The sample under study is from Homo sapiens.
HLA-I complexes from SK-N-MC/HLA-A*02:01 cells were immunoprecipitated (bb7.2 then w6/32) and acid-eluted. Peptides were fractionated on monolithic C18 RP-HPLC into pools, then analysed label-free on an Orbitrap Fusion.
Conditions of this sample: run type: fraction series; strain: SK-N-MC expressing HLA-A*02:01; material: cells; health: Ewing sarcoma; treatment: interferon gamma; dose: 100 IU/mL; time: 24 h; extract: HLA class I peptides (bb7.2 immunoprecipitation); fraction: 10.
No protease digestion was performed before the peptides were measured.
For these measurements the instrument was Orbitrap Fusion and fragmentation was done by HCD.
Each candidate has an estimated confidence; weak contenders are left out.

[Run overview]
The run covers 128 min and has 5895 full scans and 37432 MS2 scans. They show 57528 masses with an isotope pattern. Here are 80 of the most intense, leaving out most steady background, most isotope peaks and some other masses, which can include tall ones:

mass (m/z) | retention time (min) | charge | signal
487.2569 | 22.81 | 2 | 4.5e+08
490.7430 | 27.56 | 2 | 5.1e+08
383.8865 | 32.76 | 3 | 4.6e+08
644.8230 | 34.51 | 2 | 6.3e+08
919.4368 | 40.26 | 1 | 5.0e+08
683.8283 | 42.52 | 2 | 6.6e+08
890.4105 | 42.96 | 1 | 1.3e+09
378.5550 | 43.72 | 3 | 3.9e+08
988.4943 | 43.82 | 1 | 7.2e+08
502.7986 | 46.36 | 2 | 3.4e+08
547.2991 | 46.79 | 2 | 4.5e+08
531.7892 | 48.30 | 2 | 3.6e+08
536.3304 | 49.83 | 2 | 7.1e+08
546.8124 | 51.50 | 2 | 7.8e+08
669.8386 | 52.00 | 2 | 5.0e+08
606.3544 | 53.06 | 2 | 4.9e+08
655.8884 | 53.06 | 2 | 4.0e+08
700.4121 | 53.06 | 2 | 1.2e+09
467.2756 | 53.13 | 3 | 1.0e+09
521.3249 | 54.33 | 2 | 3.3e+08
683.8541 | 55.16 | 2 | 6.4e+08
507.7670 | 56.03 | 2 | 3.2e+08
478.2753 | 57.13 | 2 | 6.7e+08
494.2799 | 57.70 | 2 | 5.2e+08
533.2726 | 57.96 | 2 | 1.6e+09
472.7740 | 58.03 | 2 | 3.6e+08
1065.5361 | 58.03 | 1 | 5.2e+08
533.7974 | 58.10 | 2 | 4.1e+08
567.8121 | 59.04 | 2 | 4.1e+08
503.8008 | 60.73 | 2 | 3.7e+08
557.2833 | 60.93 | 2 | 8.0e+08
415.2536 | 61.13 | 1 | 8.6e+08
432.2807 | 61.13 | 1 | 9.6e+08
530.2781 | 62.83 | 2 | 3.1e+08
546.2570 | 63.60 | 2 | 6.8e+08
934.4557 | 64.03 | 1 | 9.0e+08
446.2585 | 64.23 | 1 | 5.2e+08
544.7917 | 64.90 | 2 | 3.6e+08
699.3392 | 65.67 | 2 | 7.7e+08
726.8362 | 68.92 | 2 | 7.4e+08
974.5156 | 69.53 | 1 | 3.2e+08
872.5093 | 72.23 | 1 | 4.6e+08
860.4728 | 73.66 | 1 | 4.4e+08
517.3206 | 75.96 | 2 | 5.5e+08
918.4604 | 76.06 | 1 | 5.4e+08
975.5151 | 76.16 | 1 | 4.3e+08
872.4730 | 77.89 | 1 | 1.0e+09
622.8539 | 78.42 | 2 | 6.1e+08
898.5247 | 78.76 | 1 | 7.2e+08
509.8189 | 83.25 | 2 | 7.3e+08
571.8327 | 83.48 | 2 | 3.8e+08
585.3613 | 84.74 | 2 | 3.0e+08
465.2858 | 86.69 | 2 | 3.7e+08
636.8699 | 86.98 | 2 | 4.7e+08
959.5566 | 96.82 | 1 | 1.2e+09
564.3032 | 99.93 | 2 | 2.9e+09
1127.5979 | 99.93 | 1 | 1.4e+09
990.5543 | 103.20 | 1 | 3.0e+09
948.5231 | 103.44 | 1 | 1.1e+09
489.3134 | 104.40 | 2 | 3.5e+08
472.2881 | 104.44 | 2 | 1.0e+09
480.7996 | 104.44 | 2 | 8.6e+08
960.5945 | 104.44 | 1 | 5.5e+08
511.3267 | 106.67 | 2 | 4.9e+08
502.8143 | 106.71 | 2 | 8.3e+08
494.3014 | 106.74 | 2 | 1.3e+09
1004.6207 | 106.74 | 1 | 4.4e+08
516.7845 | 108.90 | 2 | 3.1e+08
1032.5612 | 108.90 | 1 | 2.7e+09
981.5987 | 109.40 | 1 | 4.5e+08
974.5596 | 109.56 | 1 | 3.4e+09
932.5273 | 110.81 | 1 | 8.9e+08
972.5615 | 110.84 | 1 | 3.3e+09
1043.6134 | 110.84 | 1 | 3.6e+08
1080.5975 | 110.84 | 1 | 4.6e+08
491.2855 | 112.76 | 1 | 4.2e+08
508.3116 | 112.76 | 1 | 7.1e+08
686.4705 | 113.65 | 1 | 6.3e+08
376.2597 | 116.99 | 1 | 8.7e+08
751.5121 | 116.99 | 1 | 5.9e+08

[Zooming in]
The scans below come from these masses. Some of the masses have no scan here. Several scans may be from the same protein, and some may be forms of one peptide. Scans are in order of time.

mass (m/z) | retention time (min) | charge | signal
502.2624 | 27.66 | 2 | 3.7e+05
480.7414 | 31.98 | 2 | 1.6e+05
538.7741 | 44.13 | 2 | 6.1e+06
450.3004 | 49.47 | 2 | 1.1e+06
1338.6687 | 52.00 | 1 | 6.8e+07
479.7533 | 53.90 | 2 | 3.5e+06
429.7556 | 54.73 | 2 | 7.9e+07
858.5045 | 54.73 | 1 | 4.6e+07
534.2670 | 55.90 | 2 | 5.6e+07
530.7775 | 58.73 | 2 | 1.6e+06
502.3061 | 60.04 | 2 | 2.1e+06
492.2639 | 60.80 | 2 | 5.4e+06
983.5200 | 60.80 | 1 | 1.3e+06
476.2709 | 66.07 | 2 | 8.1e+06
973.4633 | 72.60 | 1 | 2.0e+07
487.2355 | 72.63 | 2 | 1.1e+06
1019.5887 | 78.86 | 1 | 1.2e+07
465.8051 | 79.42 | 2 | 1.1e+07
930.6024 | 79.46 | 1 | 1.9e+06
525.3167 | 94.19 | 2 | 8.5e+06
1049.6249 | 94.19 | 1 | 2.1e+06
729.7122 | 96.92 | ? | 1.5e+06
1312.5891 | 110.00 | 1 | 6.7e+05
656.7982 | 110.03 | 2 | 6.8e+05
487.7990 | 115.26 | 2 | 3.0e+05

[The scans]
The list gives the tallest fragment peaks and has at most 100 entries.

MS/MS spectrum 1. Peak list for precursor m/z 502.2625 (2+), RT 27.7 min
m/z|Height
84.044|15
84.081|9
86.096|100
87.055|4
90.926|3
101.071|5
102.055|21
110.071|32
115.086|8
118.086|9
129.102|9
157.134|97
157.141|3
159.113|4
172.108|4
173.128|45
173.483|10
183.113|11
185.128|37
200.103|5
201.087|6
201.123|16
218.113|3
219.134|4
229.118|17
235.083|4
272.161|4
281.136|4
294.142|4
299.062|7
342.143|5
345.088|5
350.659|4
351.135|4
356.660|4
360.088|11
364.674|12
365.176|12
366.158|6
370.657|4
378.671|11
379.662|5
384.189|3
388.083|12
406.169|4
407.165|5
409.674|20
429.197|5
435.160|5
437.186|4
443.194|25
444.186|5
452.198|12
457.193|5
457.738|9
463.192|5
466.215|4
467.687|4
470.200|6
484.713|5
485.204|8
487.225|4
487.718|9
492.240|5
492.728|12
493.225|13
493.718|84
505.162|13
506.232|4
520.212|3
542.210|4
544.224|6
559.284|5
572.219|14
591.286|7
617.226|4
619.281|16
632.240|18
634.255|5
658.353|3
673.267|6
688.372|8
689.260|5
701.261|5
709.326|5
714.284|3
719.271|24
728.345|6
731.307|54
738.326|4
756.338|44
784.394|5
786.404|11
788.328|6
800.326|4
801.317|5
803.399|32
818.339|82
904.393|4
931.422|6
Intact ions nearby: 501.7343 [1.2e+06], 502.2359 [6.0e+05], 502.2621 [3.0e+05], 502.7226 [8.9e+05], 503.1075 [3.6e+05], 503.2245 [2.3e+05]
Interpretation: SLDSRVQQA [0.95]
From: Mevalonate kinase (MVK, Q03426)
Peaks accounted for: 84.044 Q-NH3 immonium, 86.096 L/I immonium, 101.071 Q immonium, 173.128 a2, 183.113 b2-H2O, 200.103 y2-H2O, 201.087 y2-NH3, 201.123 b2, 218.113 y2, 457.738 b8^2, 559.284 b5, 658.353 b6, 688.372 y6, 786.404 b7, 803.399 y7

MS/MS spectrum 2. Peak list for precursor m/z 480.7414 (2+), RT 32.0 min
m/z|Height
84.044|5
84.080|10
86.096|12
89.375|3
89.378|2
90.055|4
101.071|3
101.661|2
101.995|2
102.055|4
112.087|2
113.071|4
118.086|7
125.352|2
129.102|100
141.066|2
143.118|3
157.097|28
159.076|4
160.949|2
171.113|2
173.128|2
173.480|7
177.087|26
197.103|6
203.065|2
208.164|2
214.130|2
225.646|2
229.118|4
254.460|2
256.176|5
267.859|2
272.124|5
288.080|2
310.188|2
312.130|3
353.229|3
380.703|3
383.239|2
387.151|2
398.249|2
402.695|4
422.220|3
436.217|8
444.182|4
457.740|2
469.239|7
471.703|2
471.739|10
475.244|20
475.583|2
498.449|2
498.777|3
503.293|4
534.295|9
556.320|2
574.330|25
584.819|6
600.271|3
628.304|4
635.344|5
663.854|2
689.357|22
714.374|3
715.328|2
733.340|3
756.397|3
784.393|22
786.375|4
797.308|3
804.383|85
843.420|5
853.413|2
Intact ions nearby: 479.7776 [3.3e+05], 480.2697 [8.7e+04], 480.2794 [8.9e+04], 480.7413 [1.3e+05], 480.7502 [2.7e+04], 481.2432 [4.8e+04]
Interpretation: GVDDGRLASA [0.99]
From: Protein numb homolog (NUMB, P49757)
Peaks accounted for: 86.096 L/I immonium, 90.055 y1, 112.087 R-NH3 immonium, 129.102 a2, 157.097 b2, 159.076 y2-H2O, 177.087 y2, 214.130 internal GR, 272.124 b3, 288.080 internal DDG, 387.151 b4, 398.249 internal GRLA, 402.695 y8^2, 436.217 b9^2, 444.182 internal DDGR, 471.739 parent-H2O^2, 556.320 y6-H2O, 574.330 y6, 600.271 b6, 689.357 y7, 756.397 a8, 784.393 b8, 786.375 y8-H2O, 804.383 y8, 853.413 b9-H2O

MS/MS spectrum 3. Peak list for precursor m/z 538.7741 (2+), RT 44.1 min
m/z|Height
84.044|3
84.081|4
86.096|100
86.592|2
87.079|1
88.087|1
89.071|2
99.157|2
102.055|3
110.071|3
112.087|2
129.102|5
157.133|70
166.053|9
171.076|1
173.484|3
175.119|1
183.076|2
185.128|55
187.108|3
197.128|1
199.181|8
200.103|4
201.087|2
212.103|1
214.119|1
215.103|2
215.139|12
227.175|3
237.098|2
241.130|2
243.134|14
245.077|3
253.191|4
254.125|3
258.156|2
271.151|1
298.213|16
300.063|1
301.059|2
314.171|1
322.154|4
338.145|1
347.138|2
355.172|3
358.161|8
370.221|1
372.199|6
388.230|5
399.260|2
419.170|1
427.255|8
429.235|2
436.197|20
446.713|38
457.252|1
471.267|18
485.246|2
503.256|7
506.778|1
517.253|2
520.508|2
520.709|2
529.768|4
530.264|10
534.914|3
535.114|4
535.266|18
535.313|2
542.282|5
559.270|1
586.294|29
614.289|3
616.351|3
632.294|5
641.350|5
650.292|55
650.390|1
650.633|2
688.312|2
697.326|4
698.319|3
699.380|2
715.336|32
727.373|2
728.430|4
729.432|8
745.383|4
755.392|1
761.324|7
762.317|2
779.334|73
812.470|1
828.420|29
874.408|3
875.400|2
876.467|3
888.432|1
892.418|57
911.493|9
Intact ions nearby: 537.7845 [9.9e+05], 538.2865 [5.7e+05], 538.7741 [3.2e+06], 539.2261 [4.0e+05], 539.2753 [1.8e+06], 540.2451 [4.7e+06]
Interpretation: ALLEDVNRM(ox) [0.99]
From: Unconventional myosin-IXb (MYO9B, Q13459)
Peaks accounted for: 84.044 E-H2O immonium, 86.096 L/I immonium, 102.055 E immonium, 112.087 R-NH3 immonium, 157.133 a2, 166.053 y1, 185.128 b2, 187.108 internal DV-CO, 199.181 internal LL-CO, 214.119 internal VN, 215.103 internal DV, 215.139 internal LE-CO, 227.175 internal LL, 243.134 internal LE, 245.077 internal ED, 258.156 y2-CH4SO, 271.151 internal NR, 298.213 b3, 322.154 y2, 358.161 internal LED, 370.221 internal VNR, 372.199 y3-CH4SO, 399.260 a4, 419.170 y3-NH3, 427.255 b4, 436.197 y3, 446.713 y7^2, 471.267 y4-CH4SO, 485.246 internal DVNR, 503.256 y8^2, 506.778 parent-CH4SO^2, 517.253 y4-H2O, 529.768 parent-H2O^2, 530.264 parent-NH3^2, 535.266 y4, 542.282 b5, 586.294 y5-CH4SO, 641.350 b6, 650.292 y5, 715.336 y6-CH4SO, 755.392 b7, 761.324 y6-H2O, 779.334 y6, 828.420 y7-CH4SO, 874.408 y7-H2O, 875.400 y7-NH3, 892.418 y7, 911.493 b8

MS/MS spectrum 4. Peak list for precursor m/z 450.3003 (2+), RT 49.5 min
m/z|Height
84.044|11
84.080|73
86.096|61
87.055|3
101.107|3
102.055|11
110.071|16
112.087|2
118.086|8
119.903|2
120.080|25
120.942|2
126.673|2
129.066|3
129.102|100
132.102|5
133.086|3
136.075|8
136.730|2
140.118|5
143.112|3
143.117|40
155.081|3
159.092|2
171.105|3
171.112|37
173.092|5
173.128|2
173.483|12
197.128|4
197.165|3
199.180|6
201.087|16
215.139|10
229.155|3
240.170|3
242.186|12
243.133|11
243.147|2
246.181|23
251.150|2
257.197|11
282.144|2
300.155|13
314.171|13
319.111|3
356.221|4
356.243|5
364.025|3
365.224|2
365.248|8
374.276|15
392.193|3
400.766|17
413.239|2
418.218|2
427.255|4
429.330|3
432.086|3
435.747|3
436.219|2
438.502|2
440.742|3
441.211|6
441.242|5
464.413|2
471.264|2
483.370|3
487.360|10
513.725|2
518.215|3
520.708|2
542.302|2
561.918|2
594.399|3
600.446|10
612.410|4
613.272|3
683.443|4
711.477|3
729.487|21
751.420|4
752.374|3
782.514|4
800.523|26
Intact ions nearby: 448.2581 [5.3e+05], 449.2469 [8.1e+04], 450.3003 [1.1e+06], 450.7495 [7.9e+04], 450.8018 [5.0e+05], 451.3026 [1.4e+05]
Interpretation: VAEIIKKV [0.98]
From: Calcium-transporting ATPase type 2C member 1 (ATP2C1, P98194)
Peaks accounted for: 84.044 E-H2O immonium, 84.080 K-NH3 immonium, 86.096 L/I immonium, 101.107 K immonium, 102.055 E immonium, 118.086 y1, 143.117 a2, 171.112 b2, 229.155 y2-NH3, 246.181 y2, 282.144 b3-H2O, 300.155 b3, 314.171 internal AEI, 356.221 internal EII, 356.243 y6-H2O^2, 365.248 y6^2, 374.276 y3, 400.766 y7^2, 413.239 b4, 427.255 internal AEII, 487.360 y4, 600.446 y5, 711.477 y6-H2O, 729.487 y6, 782.514 b7, 800.523 y7

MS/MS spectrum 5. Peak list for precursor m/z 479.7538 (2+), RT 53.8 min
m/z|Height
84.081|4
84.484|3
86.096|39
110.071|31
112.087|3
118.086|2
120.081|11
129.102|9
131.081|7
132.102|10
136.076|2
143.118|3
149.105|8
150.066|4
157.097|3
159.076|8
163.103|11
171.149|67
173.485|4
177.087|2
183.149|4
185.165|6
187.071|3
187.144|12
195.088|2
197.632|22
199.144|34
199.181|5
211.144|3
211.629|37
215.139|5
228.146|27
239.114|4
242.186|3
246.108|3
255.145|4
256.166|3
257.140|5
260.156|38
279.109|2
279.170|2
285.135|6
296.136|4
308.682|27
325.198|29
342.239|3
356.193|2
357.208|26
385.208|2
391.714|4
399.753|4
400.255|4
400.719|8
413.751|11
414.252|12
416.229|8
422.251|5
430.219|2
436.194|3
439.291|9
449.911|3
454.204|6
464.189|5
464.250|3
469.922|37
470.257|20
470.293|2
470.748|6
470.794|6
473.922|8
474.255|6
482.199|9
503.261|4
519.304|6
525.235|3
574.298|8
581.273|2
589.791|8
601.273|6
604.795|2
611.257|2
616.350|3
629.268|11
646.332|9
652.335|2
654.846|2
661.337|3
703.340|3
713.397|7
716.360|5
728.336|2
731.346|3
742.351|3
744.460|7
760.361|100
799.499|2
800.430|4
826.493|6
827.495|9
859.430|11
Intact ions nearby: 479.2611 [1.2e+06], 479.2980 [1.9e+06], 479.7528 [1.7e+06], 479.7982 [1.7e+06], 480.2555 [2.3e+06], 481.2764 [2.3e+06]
Interpretation: VVGEGTHFL [0.99]
From: Prohibitin 1 (PHB1, P35232)
Peaks accounted for: 86.096 L/I immonium, 110.071 H immonium, 120.081 F immonium, 132.102 y1, 171.149 a2, 199.144 b2, 256.166 b3, 279.170 y2, 296.136 internal GTH, 385.208 b4, 416.229 y3, 430.219 y8^2, 470.748 parent-H2O^2, 574.298 y5, 703.340 y6, 742.351 y7-H2O, 760.361 y7, 859.430 y8
Probably co-isolated: RAPPPPPLL (2+, m/z 479.30): 228.146 b2, 325.198 b3, 342.239 y3, 422.251 b4, 439.291 y4, 519.304 b5, 826.493 b8

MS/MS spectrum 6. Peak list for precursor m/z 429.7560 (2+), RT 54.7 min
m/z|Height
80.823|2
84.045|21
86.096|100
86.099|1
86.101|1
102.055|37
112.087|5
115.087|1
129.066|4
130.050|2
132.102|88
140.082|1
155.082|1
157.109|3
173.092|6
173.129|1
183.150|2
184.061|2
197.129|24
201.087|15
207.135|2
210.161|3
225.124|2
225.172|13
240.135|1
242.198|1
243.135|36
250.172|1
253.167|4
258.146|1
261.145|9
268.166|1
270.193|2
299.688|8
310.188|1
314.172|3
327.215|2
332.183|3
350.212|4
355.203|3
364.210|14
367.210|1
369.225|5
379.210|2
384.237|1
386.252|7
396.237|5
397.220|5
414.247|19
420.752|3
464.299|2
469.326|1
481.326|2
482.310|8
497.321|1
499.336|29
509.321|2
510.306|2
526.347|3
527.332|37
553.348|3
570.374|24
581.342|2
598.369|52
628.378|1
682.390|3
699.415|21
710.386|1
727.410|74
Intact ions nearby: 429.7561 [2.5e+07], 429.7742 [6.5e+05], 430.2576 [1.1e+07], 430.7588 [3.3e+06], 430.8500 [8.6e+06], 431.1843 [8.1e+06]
Interpretation: RLGSIAEI [0.98]
From: Serrate RNA effector molecule homolog (SRRT, Q9BXP5)
Peaks accounted for: 84.045 E-H2O immonium, 86.096 L/I immonium, 102.055 E immonium, 112.087 R-NH3 immonium, 132.102 y1, 173.092 internal AE-CO, 201.087 internal AE, 240.135 internal LGS-H2O, 242.198 a2, 243.135 y2-H2O, 253.167 b2-NH3, 258.146 internal LGS, 261.145 y2, 270.193 b2, 299.688 b6^2, 310.188 b3-NH3, 314.172 y3-H2O, 327.215 b3, 332.183 y3, 355.203 b7-H2O^2, 364.210 b7^2, 386.252 a4, 396.237 b4-H2O, 397.220 b4-NH3, 414.247 b4, 420.752 parent-H2O^2, 499.336 a5, 509.321 b5-H2O, 510.306 b5-NH3, 527.332 b5, 570.374 a6, 581.342 b6-NH3, 598.369 b6, 699.415 a7, 710.386 b7-NH3, 727.410 b7

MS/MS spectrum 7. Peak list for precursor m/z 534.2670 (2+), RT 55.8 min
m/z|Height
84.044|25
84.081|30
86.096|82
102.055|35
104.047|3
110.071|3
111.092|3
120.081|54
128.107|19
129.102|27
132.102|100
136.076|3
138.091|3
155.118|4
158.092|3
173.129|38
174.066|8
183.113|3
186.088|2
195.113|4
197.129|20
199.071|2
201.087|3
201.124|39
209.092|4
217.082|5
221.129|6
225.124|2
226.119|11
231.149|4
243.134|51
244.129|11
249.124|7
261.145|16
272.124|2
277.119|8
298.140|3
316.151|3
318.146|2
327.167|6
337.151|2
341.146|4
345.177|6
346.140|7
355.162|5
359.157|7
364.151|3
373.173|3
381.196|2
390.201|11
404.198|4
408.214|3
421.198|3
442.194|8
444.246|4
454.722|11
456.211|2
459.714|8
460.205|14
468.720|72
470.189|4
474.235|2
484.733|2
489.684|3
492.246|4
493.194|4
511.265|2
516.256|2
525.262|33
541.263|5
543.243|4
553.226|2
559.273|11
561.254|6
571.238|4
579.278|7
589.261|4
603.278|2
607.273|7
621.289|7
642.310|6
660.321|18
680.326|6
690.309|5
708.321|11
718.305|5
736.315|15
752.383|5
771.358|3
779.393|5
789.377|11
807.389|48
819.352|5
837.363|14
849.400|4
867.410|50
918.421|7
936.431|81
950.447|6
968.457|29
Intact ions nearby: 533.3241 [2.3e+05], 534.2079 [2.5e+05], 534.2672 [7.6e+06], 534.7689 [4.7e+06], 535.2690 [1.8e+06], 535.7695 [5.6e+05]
Interpretation: ESKSFEVEL [0.75] or ESKFSEVEL [0.15]
Two adjacent residues could be the other way round.
From: Kelch-like protein 7 (KLHL7, Q8IXQ5), if the peptide is right
Fragments explained for the leading candidate: 84.044 E-H2O immonium, 84.081 K-NH3 immonium, 86.096 L/I immonium, 102.055 a1, 120.081 F immonium, 132.102 y1, 199.071 b2-H2O, 217.082 b2, 243.134 y2-H2O, 249.124 internal FE-CO, 261.145 y2, 277.119 internal FE, 327.167 b3-H2O, 345.177 b3, 346.140 internal SFE-H2O, 364.151 internal SFE, 404.198 b7^2, 459.714 b8-H2O^2, 460.205 b8-NH3^2, 468.720 b8^2, 492.246 internal KSFE, 525.262 parent-H2O^2, 579.278 b5, 680.326 a6, 690.309 b6-H2O, 708.321 b6, 779.393 a7, 789.377 b7-H2O, 807.389 b7, 918.421 b8-H2O, 936.431 b8

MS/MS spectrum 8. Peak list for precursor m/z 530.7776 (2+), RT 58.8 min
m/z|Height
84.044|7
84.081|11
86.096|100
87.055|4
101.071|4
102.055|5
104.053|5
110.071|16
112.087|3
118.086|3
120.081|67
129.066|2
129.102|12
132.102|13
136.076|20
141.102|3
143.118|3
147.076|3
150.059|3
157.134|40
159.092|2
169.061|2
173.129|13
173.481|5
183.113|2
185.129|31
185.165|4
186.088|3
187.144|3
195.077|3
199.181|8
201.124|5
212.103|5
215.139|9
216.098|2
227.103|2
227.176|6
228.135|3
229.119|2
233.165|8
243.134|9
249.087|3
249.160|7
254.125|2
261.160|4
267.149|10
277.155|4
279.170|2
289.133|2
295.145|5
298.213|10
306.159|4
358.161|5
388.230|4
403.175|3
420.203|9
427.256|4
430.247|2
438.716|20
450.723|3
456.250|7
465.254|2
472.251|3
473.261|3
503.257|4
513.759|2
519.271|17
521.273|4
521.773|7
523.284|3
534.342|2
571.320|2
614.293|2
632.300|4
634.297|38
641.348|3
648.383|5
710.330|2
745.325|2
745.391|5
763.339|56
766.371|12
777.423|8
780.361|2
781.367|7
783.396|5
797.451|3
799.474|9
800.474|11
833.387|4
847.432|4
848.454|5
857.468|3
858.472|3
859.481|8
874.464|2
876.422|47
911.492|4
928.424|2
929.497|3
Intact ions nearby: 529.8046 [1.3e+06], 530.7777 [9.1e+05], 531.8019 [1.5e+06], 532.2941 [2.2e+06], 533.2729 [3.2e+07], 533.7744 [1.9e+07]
Compared with scan 3, the neutral mass is about 15.99 Da lighter. Recurring here: scan 3's b2, b3, b4, b6 and b8. Moved by the same mass: scan 3's y1 to 150.059, y2 to 306.159, y3 to 420.203, y4 to 519.271, y5 to 634.297.
Interpretation: ALLEDVNRM [0.99]
From: Unconventional myosin-IXb (MYO9B, Q13459)
Peaks accounted for: 84.044 E-H2O immonium, 86.096 L/I immonium, 87.055 N immonium, 102.055 E immonium, 104.053 M immonium, 112.087 R-NH3 immonium, 150.059 y1, 157.134 a2, 185.129 b2, 199.181 internal LL-CO, 215.139 internal LE-CO, 227.176 internal LL, 243.134 internal LE, 289.133 y2-NH3, 298.213 b3, 306.159 y2, 358.161 internal LED, 403.175 y3-NH3, 420.203 y3, 427.256 b4, 438.716 y7^2, 456.250 b8^2, 519.271 y4, 521.773 parent-H2O^2, 634.297 y5, 641.348 b6, 745.325 y6-H2O, 763.339 y6, 876.422 y7, 911.492 b8

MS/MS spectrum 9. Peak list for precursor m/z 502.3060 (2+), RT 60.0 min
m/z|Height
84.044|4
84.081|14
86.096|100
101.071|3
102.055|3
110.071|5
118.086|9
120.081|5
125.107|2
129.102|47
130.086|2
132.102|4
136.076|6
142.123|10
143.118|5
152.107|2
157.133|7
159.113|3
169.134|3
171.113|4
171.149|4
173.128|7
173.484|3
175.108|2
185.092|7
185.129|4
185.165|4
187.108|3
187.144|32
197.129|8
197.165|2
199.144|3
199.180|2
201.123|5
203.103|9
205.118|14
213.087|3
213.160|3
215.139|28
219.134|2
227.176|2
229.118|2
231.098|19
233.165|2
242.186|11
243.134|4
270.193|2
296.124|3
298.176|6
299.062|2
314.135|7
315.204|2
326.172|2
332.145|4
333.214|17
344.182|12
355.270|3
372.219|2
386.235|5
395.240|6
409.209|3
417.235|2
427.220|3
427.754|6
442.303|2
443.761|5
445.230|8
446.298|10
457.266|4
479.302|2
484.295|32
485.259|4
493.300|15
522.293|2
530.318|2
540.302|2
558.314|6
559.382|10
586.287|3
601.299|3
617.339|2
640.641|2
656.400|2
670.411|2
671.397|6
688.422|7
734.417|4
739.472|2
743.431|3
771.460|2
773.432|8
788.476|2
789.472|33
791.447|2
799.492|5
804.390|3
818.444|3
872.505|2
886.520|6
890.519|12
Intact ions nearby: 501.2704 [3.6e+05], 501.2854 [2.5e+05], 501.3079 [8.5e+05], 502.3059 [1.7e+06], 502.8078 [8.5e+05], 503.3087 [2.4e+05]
Interpretation: ITTEILKSV [0.99]
From: Prohibitin 1 (PHB1, P35232)
Peaks accounted for: 84.044 E-H2O immonium, 84.081 K-NH3 immonium, 86.096 L/I immonium, 102.055 E immonium, 118.086 y1, 175.108 internal TT-CO, 185.092 internal TT-H2O, 187.108 y2-H2O, 187.144 a2, 197.129 b2-H2O, 199.180 internal IL-CO, 203.103 internal TT, 205.118 y2, 213.087 internal TE-H2O, 215.139 b2, 227.176 internal IL, 231.098 internal TE, 242.186 internal LK, 243.134 internal EI, 298.176 b3-H2O, 314.135 internal TTE-H2O, 315.204 y3-H2O, 326.172 internal TEI-H2O, 332.145 internal TTE, 333.214 y3, 344.182 internal TEI, 355.270 internal ILK, 386.235 y7-H2O^2, 395.240 y7^2, 417.235 a4, 427.220 b4-H2O, 442.303 internal ILKS, 443.761 b8^2, 445.230 b4, 446.298 y4, 457.266 internal TEIL, 493.300 parent-H2O^2, 530.318 a5, 540.302 b5-H2O, 558.314 b5, 559.382 y5, 670.411 y6-H2O, 671.397 b6, 688.422 y6, 771.460 y7-H2O, 789.472 y7, 799.492 b7, 872.505 y8-H2O, 886.520 b8, 890.519 y8

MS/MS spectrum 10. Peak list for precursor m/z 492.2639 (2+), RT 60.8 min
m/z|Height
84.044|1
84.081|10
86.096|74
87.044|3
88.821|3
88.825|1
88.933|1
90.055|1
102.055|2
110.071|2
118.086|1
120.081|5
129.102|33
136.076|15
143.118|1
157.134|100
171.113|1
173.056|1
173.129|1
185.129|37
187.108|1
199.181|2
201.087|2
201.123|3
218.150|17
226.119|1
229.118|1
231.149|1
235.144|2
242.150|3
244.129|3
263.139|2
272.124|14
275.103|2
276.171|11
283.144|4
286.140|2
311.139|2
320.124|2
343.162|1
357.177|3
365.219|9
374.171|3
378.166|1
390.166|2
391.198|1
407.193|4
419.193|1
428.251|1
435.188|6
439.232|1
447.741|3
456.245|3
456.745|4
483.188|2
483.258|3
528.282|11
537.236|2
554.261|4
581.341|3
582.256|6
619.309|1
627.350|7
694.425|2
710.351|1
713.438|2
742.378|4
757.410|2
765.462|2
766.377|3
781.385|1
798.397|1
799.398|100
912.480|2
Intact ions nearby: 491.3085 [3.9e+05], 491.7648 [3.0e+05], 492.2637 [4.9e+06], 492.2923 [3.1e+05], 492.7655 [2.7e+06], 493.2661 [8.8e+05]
Interpretation: AIGDVYFKA [0.99]
From: Zinc finger and BTB domain-containing protein 2 (ZBTB2, Q8N680) (or a close relative)
Peaks accounted for: 84.081 K-NH3 immonium, 86.096 L/I immonium, 90.055 y1, 120.081 F immonium, 136.076 Y immonium, 143.118 internal IG-CO, 157.134 a2, 171.113 internal IG, 173.056 internal GD, 185.129 b2, 201.123 y2-NH3, 218.150 y2, 235.144 internal VY-CO, 242.150 b3, 263.139 internal VY, 272.124 internal GDV, 276.171 internal FK, 283.144 internal YF-CO, 286.140 internal IGD, 311.139 internal YF, 357.177 b4, 365.219 y3, 378.166 internal DVY, 391.198 y7-H2O^2, 428.251 a5, 435.188 internal GDVY, 439.232 internal YFK, 447.741 b8^2, 456.245 b5, 456.745 y8^2, 483.258 parent-H2O^2, 528.282 y4, 619.309 b6, 627.350 y5, 742.378 y6, 766.377 b7, 781.385 y7-H2O, 799.398 y7, 912.480 y8

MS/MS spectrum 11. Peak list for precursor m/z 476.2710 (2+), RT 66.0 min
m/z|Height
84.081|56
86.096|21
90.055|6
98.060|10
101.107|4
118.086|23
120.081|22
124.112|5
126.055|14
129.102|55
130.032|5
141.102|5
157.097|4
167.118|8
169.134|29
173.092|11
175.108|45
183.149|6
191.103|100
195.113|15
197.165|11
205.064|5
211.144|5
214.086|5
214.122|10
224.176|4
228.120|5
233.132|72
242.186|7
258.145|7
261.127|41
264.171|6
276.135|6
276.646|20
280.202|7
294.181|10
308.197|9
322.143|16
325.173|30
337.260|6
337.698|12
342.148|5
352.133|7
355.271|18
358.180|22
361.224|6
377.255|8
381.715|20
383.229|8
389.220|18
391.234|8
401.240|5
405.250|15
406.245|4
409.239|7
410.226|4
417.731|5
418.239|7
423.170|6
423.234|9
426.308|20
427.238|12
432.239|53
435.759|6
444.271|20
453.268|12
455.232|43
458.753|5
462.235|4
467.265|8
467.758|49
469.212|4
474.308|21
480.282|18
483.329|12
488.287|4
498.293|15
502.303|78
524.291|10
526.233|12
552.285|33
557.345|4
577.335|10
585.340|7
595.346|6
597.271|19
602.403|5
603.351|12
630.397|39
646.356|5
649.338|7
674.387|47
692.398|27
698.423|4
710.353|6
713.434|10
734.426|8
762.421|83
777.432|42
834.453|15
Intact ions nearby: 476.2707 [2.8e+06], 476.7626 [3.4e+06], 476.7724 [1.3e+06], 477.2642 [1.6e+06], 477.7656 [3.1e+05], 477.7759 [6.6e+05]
Interpretation: KLLAGFM(ox)GV [0.99]
From: Kelch-like protein 7 (KLHL7, Q8IXQ5)
Peaks accounted for: 84.081 K-NH3 immonium, 86.096 L/I immonium, 101.107 a1, 118.086 y1, 120.081 F immonium, 157.097 y2-H2O, 175.108 y2, 224.176 b2-H2O, 242.186 b2, 258.145 y3-CH4SO, 276.135 internal AGF, 322.143 y3, 337.260 b3-H2O, 352.133 internal GFM(ox), 355.271 b3, 389.220 b7^2, 417.731 b8^2, 423.170 internal AGFM(ox), 426.308 b4, 444.271 parent-CH4SO^2, 462.235 y5-CH4SO, 467.265 parent-H2O^2, 467.758 parent-NH3^2, 469.212 y4, 483.329 b5, 526.233 y5, 597.271 y6, 602.403 a6, 630.397 b6, 646.356 y7-CH4SO, 710.353 y7, 713.434 b7-CH4SO, 777.432 b7, 834.453 b8
Probably co-isolated: M(ox)LPPPPLTA (2+, m/z 476.76): 90.055 y1, 191.103 y2, 261.127 b2, 358.180 b3, 401.240 y4, 455.232 b4, 498.293 y5, 552.285 b5, 595.346 y6, 649.338 b6, 692.398 y7, 762.421 b7

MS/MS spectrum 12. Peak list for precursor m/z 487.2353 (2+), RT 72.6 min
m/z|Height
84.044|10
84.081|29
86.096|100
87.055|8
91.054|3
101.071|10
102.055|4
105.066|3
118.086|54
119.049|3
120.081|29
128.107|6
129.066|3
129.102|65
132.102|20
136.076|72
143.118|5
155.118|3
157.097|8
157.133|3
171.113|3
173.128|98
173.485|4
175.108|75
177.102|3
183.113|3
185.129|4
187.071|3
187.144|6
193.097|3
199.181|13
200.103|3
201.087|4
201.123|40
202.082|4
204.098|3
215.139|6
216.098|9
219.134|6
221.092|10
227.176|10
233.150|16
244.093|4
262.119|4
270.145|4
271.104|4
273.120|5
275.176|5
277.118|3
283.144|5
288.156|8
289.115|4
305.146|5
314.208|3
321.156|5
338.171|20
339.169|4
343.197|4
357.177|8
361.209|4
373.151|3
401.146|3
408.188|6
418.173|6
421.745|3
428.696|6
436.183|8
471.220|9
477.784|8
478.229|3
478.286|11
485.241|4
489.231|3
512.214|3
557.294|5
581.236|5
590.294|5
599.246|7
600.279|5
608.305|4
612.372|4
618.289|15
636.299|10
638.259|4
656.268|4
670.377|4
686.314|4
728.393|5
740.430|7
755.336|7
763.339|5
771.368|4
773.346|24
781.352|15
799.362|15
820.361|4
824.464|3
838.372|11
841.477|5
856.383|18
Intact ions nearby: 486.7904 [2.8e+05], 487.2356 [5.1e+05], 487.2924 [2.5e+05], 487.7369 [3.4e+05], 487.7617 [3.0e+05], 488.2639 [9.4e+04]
Interpretation: SISSGGFYGV [0.99]
From: Transcriptional enhancer factor TEF-4 (TEAD2, Q15562)
Peaks accounted for: 86.096 L/I immonium, 118.086 y1, 120.081 F immonium, 136.076 Y immonium, 157.097 y2-H2O, 173.128 a2, 175.108 y2, 183.113 b2-H2O, 193.097 internal YG-CO, 201.123 b2, 202.082 internal SGG, 221.092 internal YG, 262.119 internal GGF, 270.145 b3-H2O, 288.156 b3, 289.115 internal SSGG, 338.171 y3, 357.177 b4-H2O, 471.220 b6-H2O, 478.229 parent-H2O^2, 485.241 y4, 489.231 b6, 608.305 a7, 618.289 b7-H2O, 636.299 b7, 686.314 y7, 755.336 y8-H2O, 771.368 a8, 773.346 y8, 781.352 b8-H2O, 799.362 b8, 838.372 b9-H2O, 856.383 b9
Probably co-isolated: ILSQGLQTL (2+, m/z 486.79): 132.102 y1, 227.176 b2, 233.150 y2, 314.208 b3, 361.209 y3, 612.372 b6, 740.430 b7, 841.477 b8

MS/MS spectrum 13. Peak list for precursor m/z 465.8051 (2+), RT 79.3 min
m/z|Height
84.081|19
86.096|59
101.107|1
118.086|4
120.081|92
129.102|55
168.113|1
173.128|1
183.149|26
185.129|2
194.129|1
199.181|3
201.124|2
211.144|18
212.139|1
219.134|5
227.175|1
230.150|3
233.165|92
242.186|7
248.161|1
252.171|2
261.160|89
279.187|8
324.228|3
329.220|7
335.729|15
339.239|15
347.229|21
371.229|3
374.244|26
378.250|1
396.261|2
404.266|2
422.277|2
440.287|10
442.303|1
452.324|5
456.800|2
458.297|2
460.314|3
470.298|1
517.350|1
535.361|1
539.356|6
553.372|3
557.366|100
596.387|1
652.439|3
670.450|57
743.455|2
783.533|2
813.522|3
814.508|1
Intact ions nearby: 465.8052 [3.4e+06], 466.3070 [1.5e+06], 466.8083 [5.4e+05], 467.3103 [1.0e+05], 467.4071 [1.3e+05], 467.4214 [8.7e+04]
Interpretation: FLLPIKTV [0.99]
From: GMP synthase [glutamine-hydrolyzing] (GMPS, P49915)
Peaks accounted for: 84.081 K-NH3 immonium, 86.096 L/I immonium, 101.107 K immonium, 118.086 y1, 120.081 F immonium, 183.149 internal LP-CO, 199.181 internal LL-CO, 201.124 y2-H2O, 211.144 internal LP, 212.139 internal KT-H2O, 219.134 y2, 227.175 internal LL, 230.150 internal KT, 233.165 a2, 242.186 internal IK, 261.160 b2, 279.187 y5^2, 324.228 internal LLP, 329.220 y3-H2O, 335.729 y6^2, 339.239 internal PIK, 347.229 y3, 374.244 b3, 440.287 internal PIKT, 442.303 y4-H2O, 452.324 internal LPIK, 456.800 parent-H2O^2, 460.314 y4, 539.356 y5-H2O, 557.366 y5, 652.439 y6-H2O, 670.450 y6, 783.533 y7, 813.522 b7

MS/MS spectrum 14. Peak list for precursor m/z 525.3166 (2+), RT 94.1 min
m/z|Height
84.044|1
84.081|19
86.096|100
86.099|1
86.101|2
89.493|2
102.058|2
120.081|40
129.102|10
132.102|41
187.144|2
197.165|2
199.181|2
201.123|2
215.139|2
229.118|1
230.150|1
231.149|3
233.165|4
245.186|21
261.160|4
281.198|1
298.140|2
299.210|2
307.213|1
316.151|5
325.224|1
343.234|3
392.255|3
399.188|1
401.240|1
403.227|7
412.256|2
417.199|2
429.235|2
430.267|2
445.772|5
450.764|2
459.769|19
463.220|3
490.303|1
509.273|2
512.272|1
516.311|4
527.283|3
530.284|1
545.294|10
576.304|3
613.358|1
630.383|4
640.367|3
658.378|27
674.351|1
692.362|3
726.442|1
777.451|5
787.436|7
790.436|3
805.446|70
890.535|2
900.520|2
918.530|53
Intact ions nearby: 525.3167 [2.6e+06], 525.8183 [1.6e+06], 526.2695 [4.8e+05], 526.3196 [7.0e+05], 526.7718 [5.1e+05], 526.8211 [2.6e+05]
Interpretation: KTLSDIFLL [0.99]
From: Translation initiation factor eIF2 assembly protein (CDC123, O75794)
Peaks accounted for: 84.081 K-NH3 immonium, 86.096 L/I immonium, 120.081 F immonium, 132.102 y1, 187.144 internal TL-CO, 201.123 internal LS, 215.139 internal TL, 229.118 internal DI, 230.150 b2, 233.165 internal IF-CO, 245.186 y2, 261.160 internal IF, 298.140 internal LSD-H2O, 316.151 internal LSD, 325.224 b3-H2O, 343.234 b3, 392.255 y3, 403.227 b7^2, 412.256 b4-H2O, 417.199 internal TLSD, 429.235 internal LSDI, 430.267 b4, 450.764 b8-H2O^2, 459.769 b8^2, 463.220 internal SDIF, 516.311 parent-H2O^2, 527.283 b5-H2O, 545.294 b5, 630.383 a6, 640.367 b6-H2O, 658.378 b6, 777.451 a7, 787.436 b7-H2O, 805.446 b7, 890.535 a8, 900.520 b8-H2O, 918.530 b8

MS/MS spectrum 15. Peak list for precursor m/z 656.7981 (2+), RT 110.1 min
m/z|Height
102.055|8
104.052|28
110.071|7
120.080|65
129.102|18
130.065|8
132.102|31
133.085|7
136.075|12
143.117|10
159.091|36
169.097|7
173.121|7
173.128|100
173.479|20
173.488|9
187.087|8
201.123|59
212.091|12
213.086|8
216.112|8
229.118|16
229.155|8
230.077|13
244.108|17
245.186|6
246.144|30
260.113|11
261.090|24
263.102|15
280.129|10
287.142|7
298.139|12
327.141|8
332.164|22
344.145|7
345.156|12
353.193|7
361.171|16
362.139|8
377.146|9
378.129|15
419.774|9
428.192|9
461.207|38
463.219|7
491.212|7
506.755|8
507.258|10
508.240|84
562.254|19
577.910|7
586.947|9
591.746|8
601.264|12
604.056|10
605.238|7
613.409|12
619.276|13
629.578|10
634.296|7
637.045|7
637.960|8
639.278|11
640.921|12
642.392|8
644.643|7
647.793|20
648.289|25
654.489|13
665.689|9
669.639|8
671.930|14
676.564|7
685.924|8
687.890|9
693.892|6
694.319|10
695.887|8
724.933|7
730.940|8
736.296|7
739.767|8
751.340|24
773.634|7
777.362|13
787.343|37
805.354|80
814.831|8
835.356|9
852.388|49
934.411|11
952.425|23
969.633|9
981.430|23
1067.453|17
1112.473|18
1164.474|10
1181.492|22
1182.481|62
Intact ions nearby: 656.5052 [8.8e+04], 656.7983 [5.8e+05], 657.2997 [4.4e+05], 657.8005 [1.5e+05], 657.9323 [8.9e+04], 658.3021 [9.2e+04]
Interpretation: SLMETGWFDNL [0.99]
From: Serrate RNA effector molecule homolog (SRRT, Q9BXP5)
Peaks accounted for: 102.055 E immonium, 104.052 M immonium, 120.080 F immonium, 132.102 y1, 159.091 W immonium, 173.128 a2, 201.123 b2, 216.112 internal GW-CO, 229.118 y2-NH3, 230.077 internal DN, 244.108 internal GW, 246.144 y2, 261.090 internal ME, 263.102 internal FD, 332.164 b3, 344.145 y3-NH3, 345.156 internal TGW, 361.171 y3, 362.139 internal MET, 377.146 internal FDN, 461.207 b4, 491.212 y4-NH3, 508.240 y4, 562.254 b5, 601.264 b6-H2O, 619.276 b6, 647.793 parent-H2O^2, 648.289 parent-NH3^2, 694.319 y5, 751.340 y6, 777.362 a7, 787.343 b7-H2O, 805.354 b7, 835.356 y7-NH3, 852.388 y7, 934.411 b8-H2O, 952.425 b8, 981.430 y8, 1067.453 b9, 1112.473 y9, 1164.474 b10-NH3, 1181.492 b10

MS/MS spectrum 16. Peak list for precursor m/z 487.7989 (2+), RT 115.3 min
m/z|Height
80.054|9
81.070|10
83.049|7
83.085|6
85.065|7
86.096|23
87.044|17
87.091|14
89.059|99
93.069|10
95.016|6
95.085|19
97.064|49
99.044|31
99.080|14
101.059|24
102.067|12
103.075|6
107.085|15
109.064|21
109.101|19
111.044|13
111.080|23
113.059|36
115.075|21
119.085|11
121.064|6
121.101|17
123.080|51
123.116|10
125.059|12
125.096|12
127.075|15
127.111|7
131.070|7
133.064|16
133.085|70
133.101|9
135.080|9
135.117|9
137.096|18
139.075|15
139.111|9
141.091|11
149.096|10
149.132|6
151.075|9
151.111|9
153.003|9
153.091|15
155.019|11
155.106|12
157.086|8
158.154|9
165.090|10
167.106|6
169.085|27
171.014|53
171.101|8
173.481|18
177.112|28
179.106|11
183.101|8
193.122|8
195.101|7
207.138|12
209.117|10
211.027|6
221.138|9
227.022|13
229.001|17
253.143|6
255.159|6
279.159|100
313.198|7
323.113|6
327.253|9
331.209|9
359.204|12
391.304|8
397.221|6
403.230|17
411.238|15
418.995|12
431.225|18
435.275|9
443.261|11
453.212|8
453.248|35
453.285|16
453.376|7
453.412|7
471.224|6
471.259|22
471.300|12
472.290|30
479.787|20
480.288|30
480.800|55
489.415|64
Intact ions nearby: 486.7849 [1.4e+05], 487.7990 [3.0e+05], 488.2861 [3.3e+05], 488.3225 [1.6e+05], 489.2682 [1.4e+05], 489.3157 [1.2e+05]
Interpretation: not identified

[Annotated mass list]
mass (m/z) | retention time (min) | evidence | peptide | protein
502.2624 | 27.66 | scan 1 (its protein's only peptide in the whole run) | SLDSRVQQA | MVK (rests on one peptide)
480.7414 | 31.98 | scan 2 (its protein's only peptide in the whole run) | GVDDGRLASA | NUMB (rests on one peptide)
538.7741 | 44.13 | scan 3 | ALLEDVNRM(ox) | MYO9B
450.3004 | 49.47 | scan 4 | VAEIIKKV | ATP2C1
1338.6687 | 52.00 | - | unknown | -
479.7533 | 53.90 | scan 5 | VVGEGTHFL | PHB1
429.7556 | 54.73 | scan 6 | RLGSIAEI | SRRT
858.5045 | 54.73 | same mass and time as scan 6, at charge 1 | RLGSIAEI | SRRT
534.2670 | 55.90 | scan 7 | ESKSFEVEL (uncertain) | KLHL7, if the peptide is right
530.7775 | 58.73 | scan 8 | ALLEDVNRM | MYO9B
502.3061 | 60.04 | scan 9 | ITTEILKSV | PHB1
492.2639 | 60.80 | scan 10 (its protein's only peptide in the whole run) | AIGDVYFKA | ZBTB2 (or a close relative) (rests on one peptide)
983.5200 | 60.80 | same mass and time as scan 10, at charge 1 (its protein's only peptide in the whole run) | AIGDVYFKA | ZBTB2 (or a close relative) (rests on one peptide)
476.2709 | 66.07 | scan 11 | KLLAGFM(ox)GV | KLHL7
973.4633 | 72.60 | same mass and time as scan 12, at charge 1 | SISSGGFYGV | TEAD2
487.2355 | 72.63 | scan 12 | SISSGGFYGV | TEAD2
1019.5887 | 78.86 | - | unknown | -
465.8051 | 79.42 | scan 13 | FLLPIKTV | GMPS
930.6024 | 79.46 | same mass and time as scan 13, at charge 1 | FLLPIKTV | GMPS
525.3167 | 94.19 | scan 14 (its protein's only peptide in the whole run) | KTLSDIFLL | CDC123 (rests on one peptide)
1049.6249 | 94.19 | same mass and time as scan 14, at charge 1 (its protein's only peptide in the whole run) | KTLSDIFLL | CDC123 (rests on one peptide)
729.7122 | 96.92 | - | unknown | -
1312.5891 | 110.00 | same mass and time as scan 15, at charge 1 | SLMETGWFDNL | SRRT
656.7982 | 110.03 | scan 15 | SLMETGWFDNL | SRRT
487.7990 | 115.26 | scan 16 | unknown | -

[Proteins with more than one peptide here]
- Scans 5 and 9: 2 peptides of Prohibitin 1 (PHB1, P35232). These scans cover residues 49-57 and 122-130 of its 272 residues.
- Scans 6 and 15: 2 peptides of Serrate RNA effector molecule homolog (SRRT, Q9BXP5). These scans cover residues 133-140 and 226-236 of its 876 residues.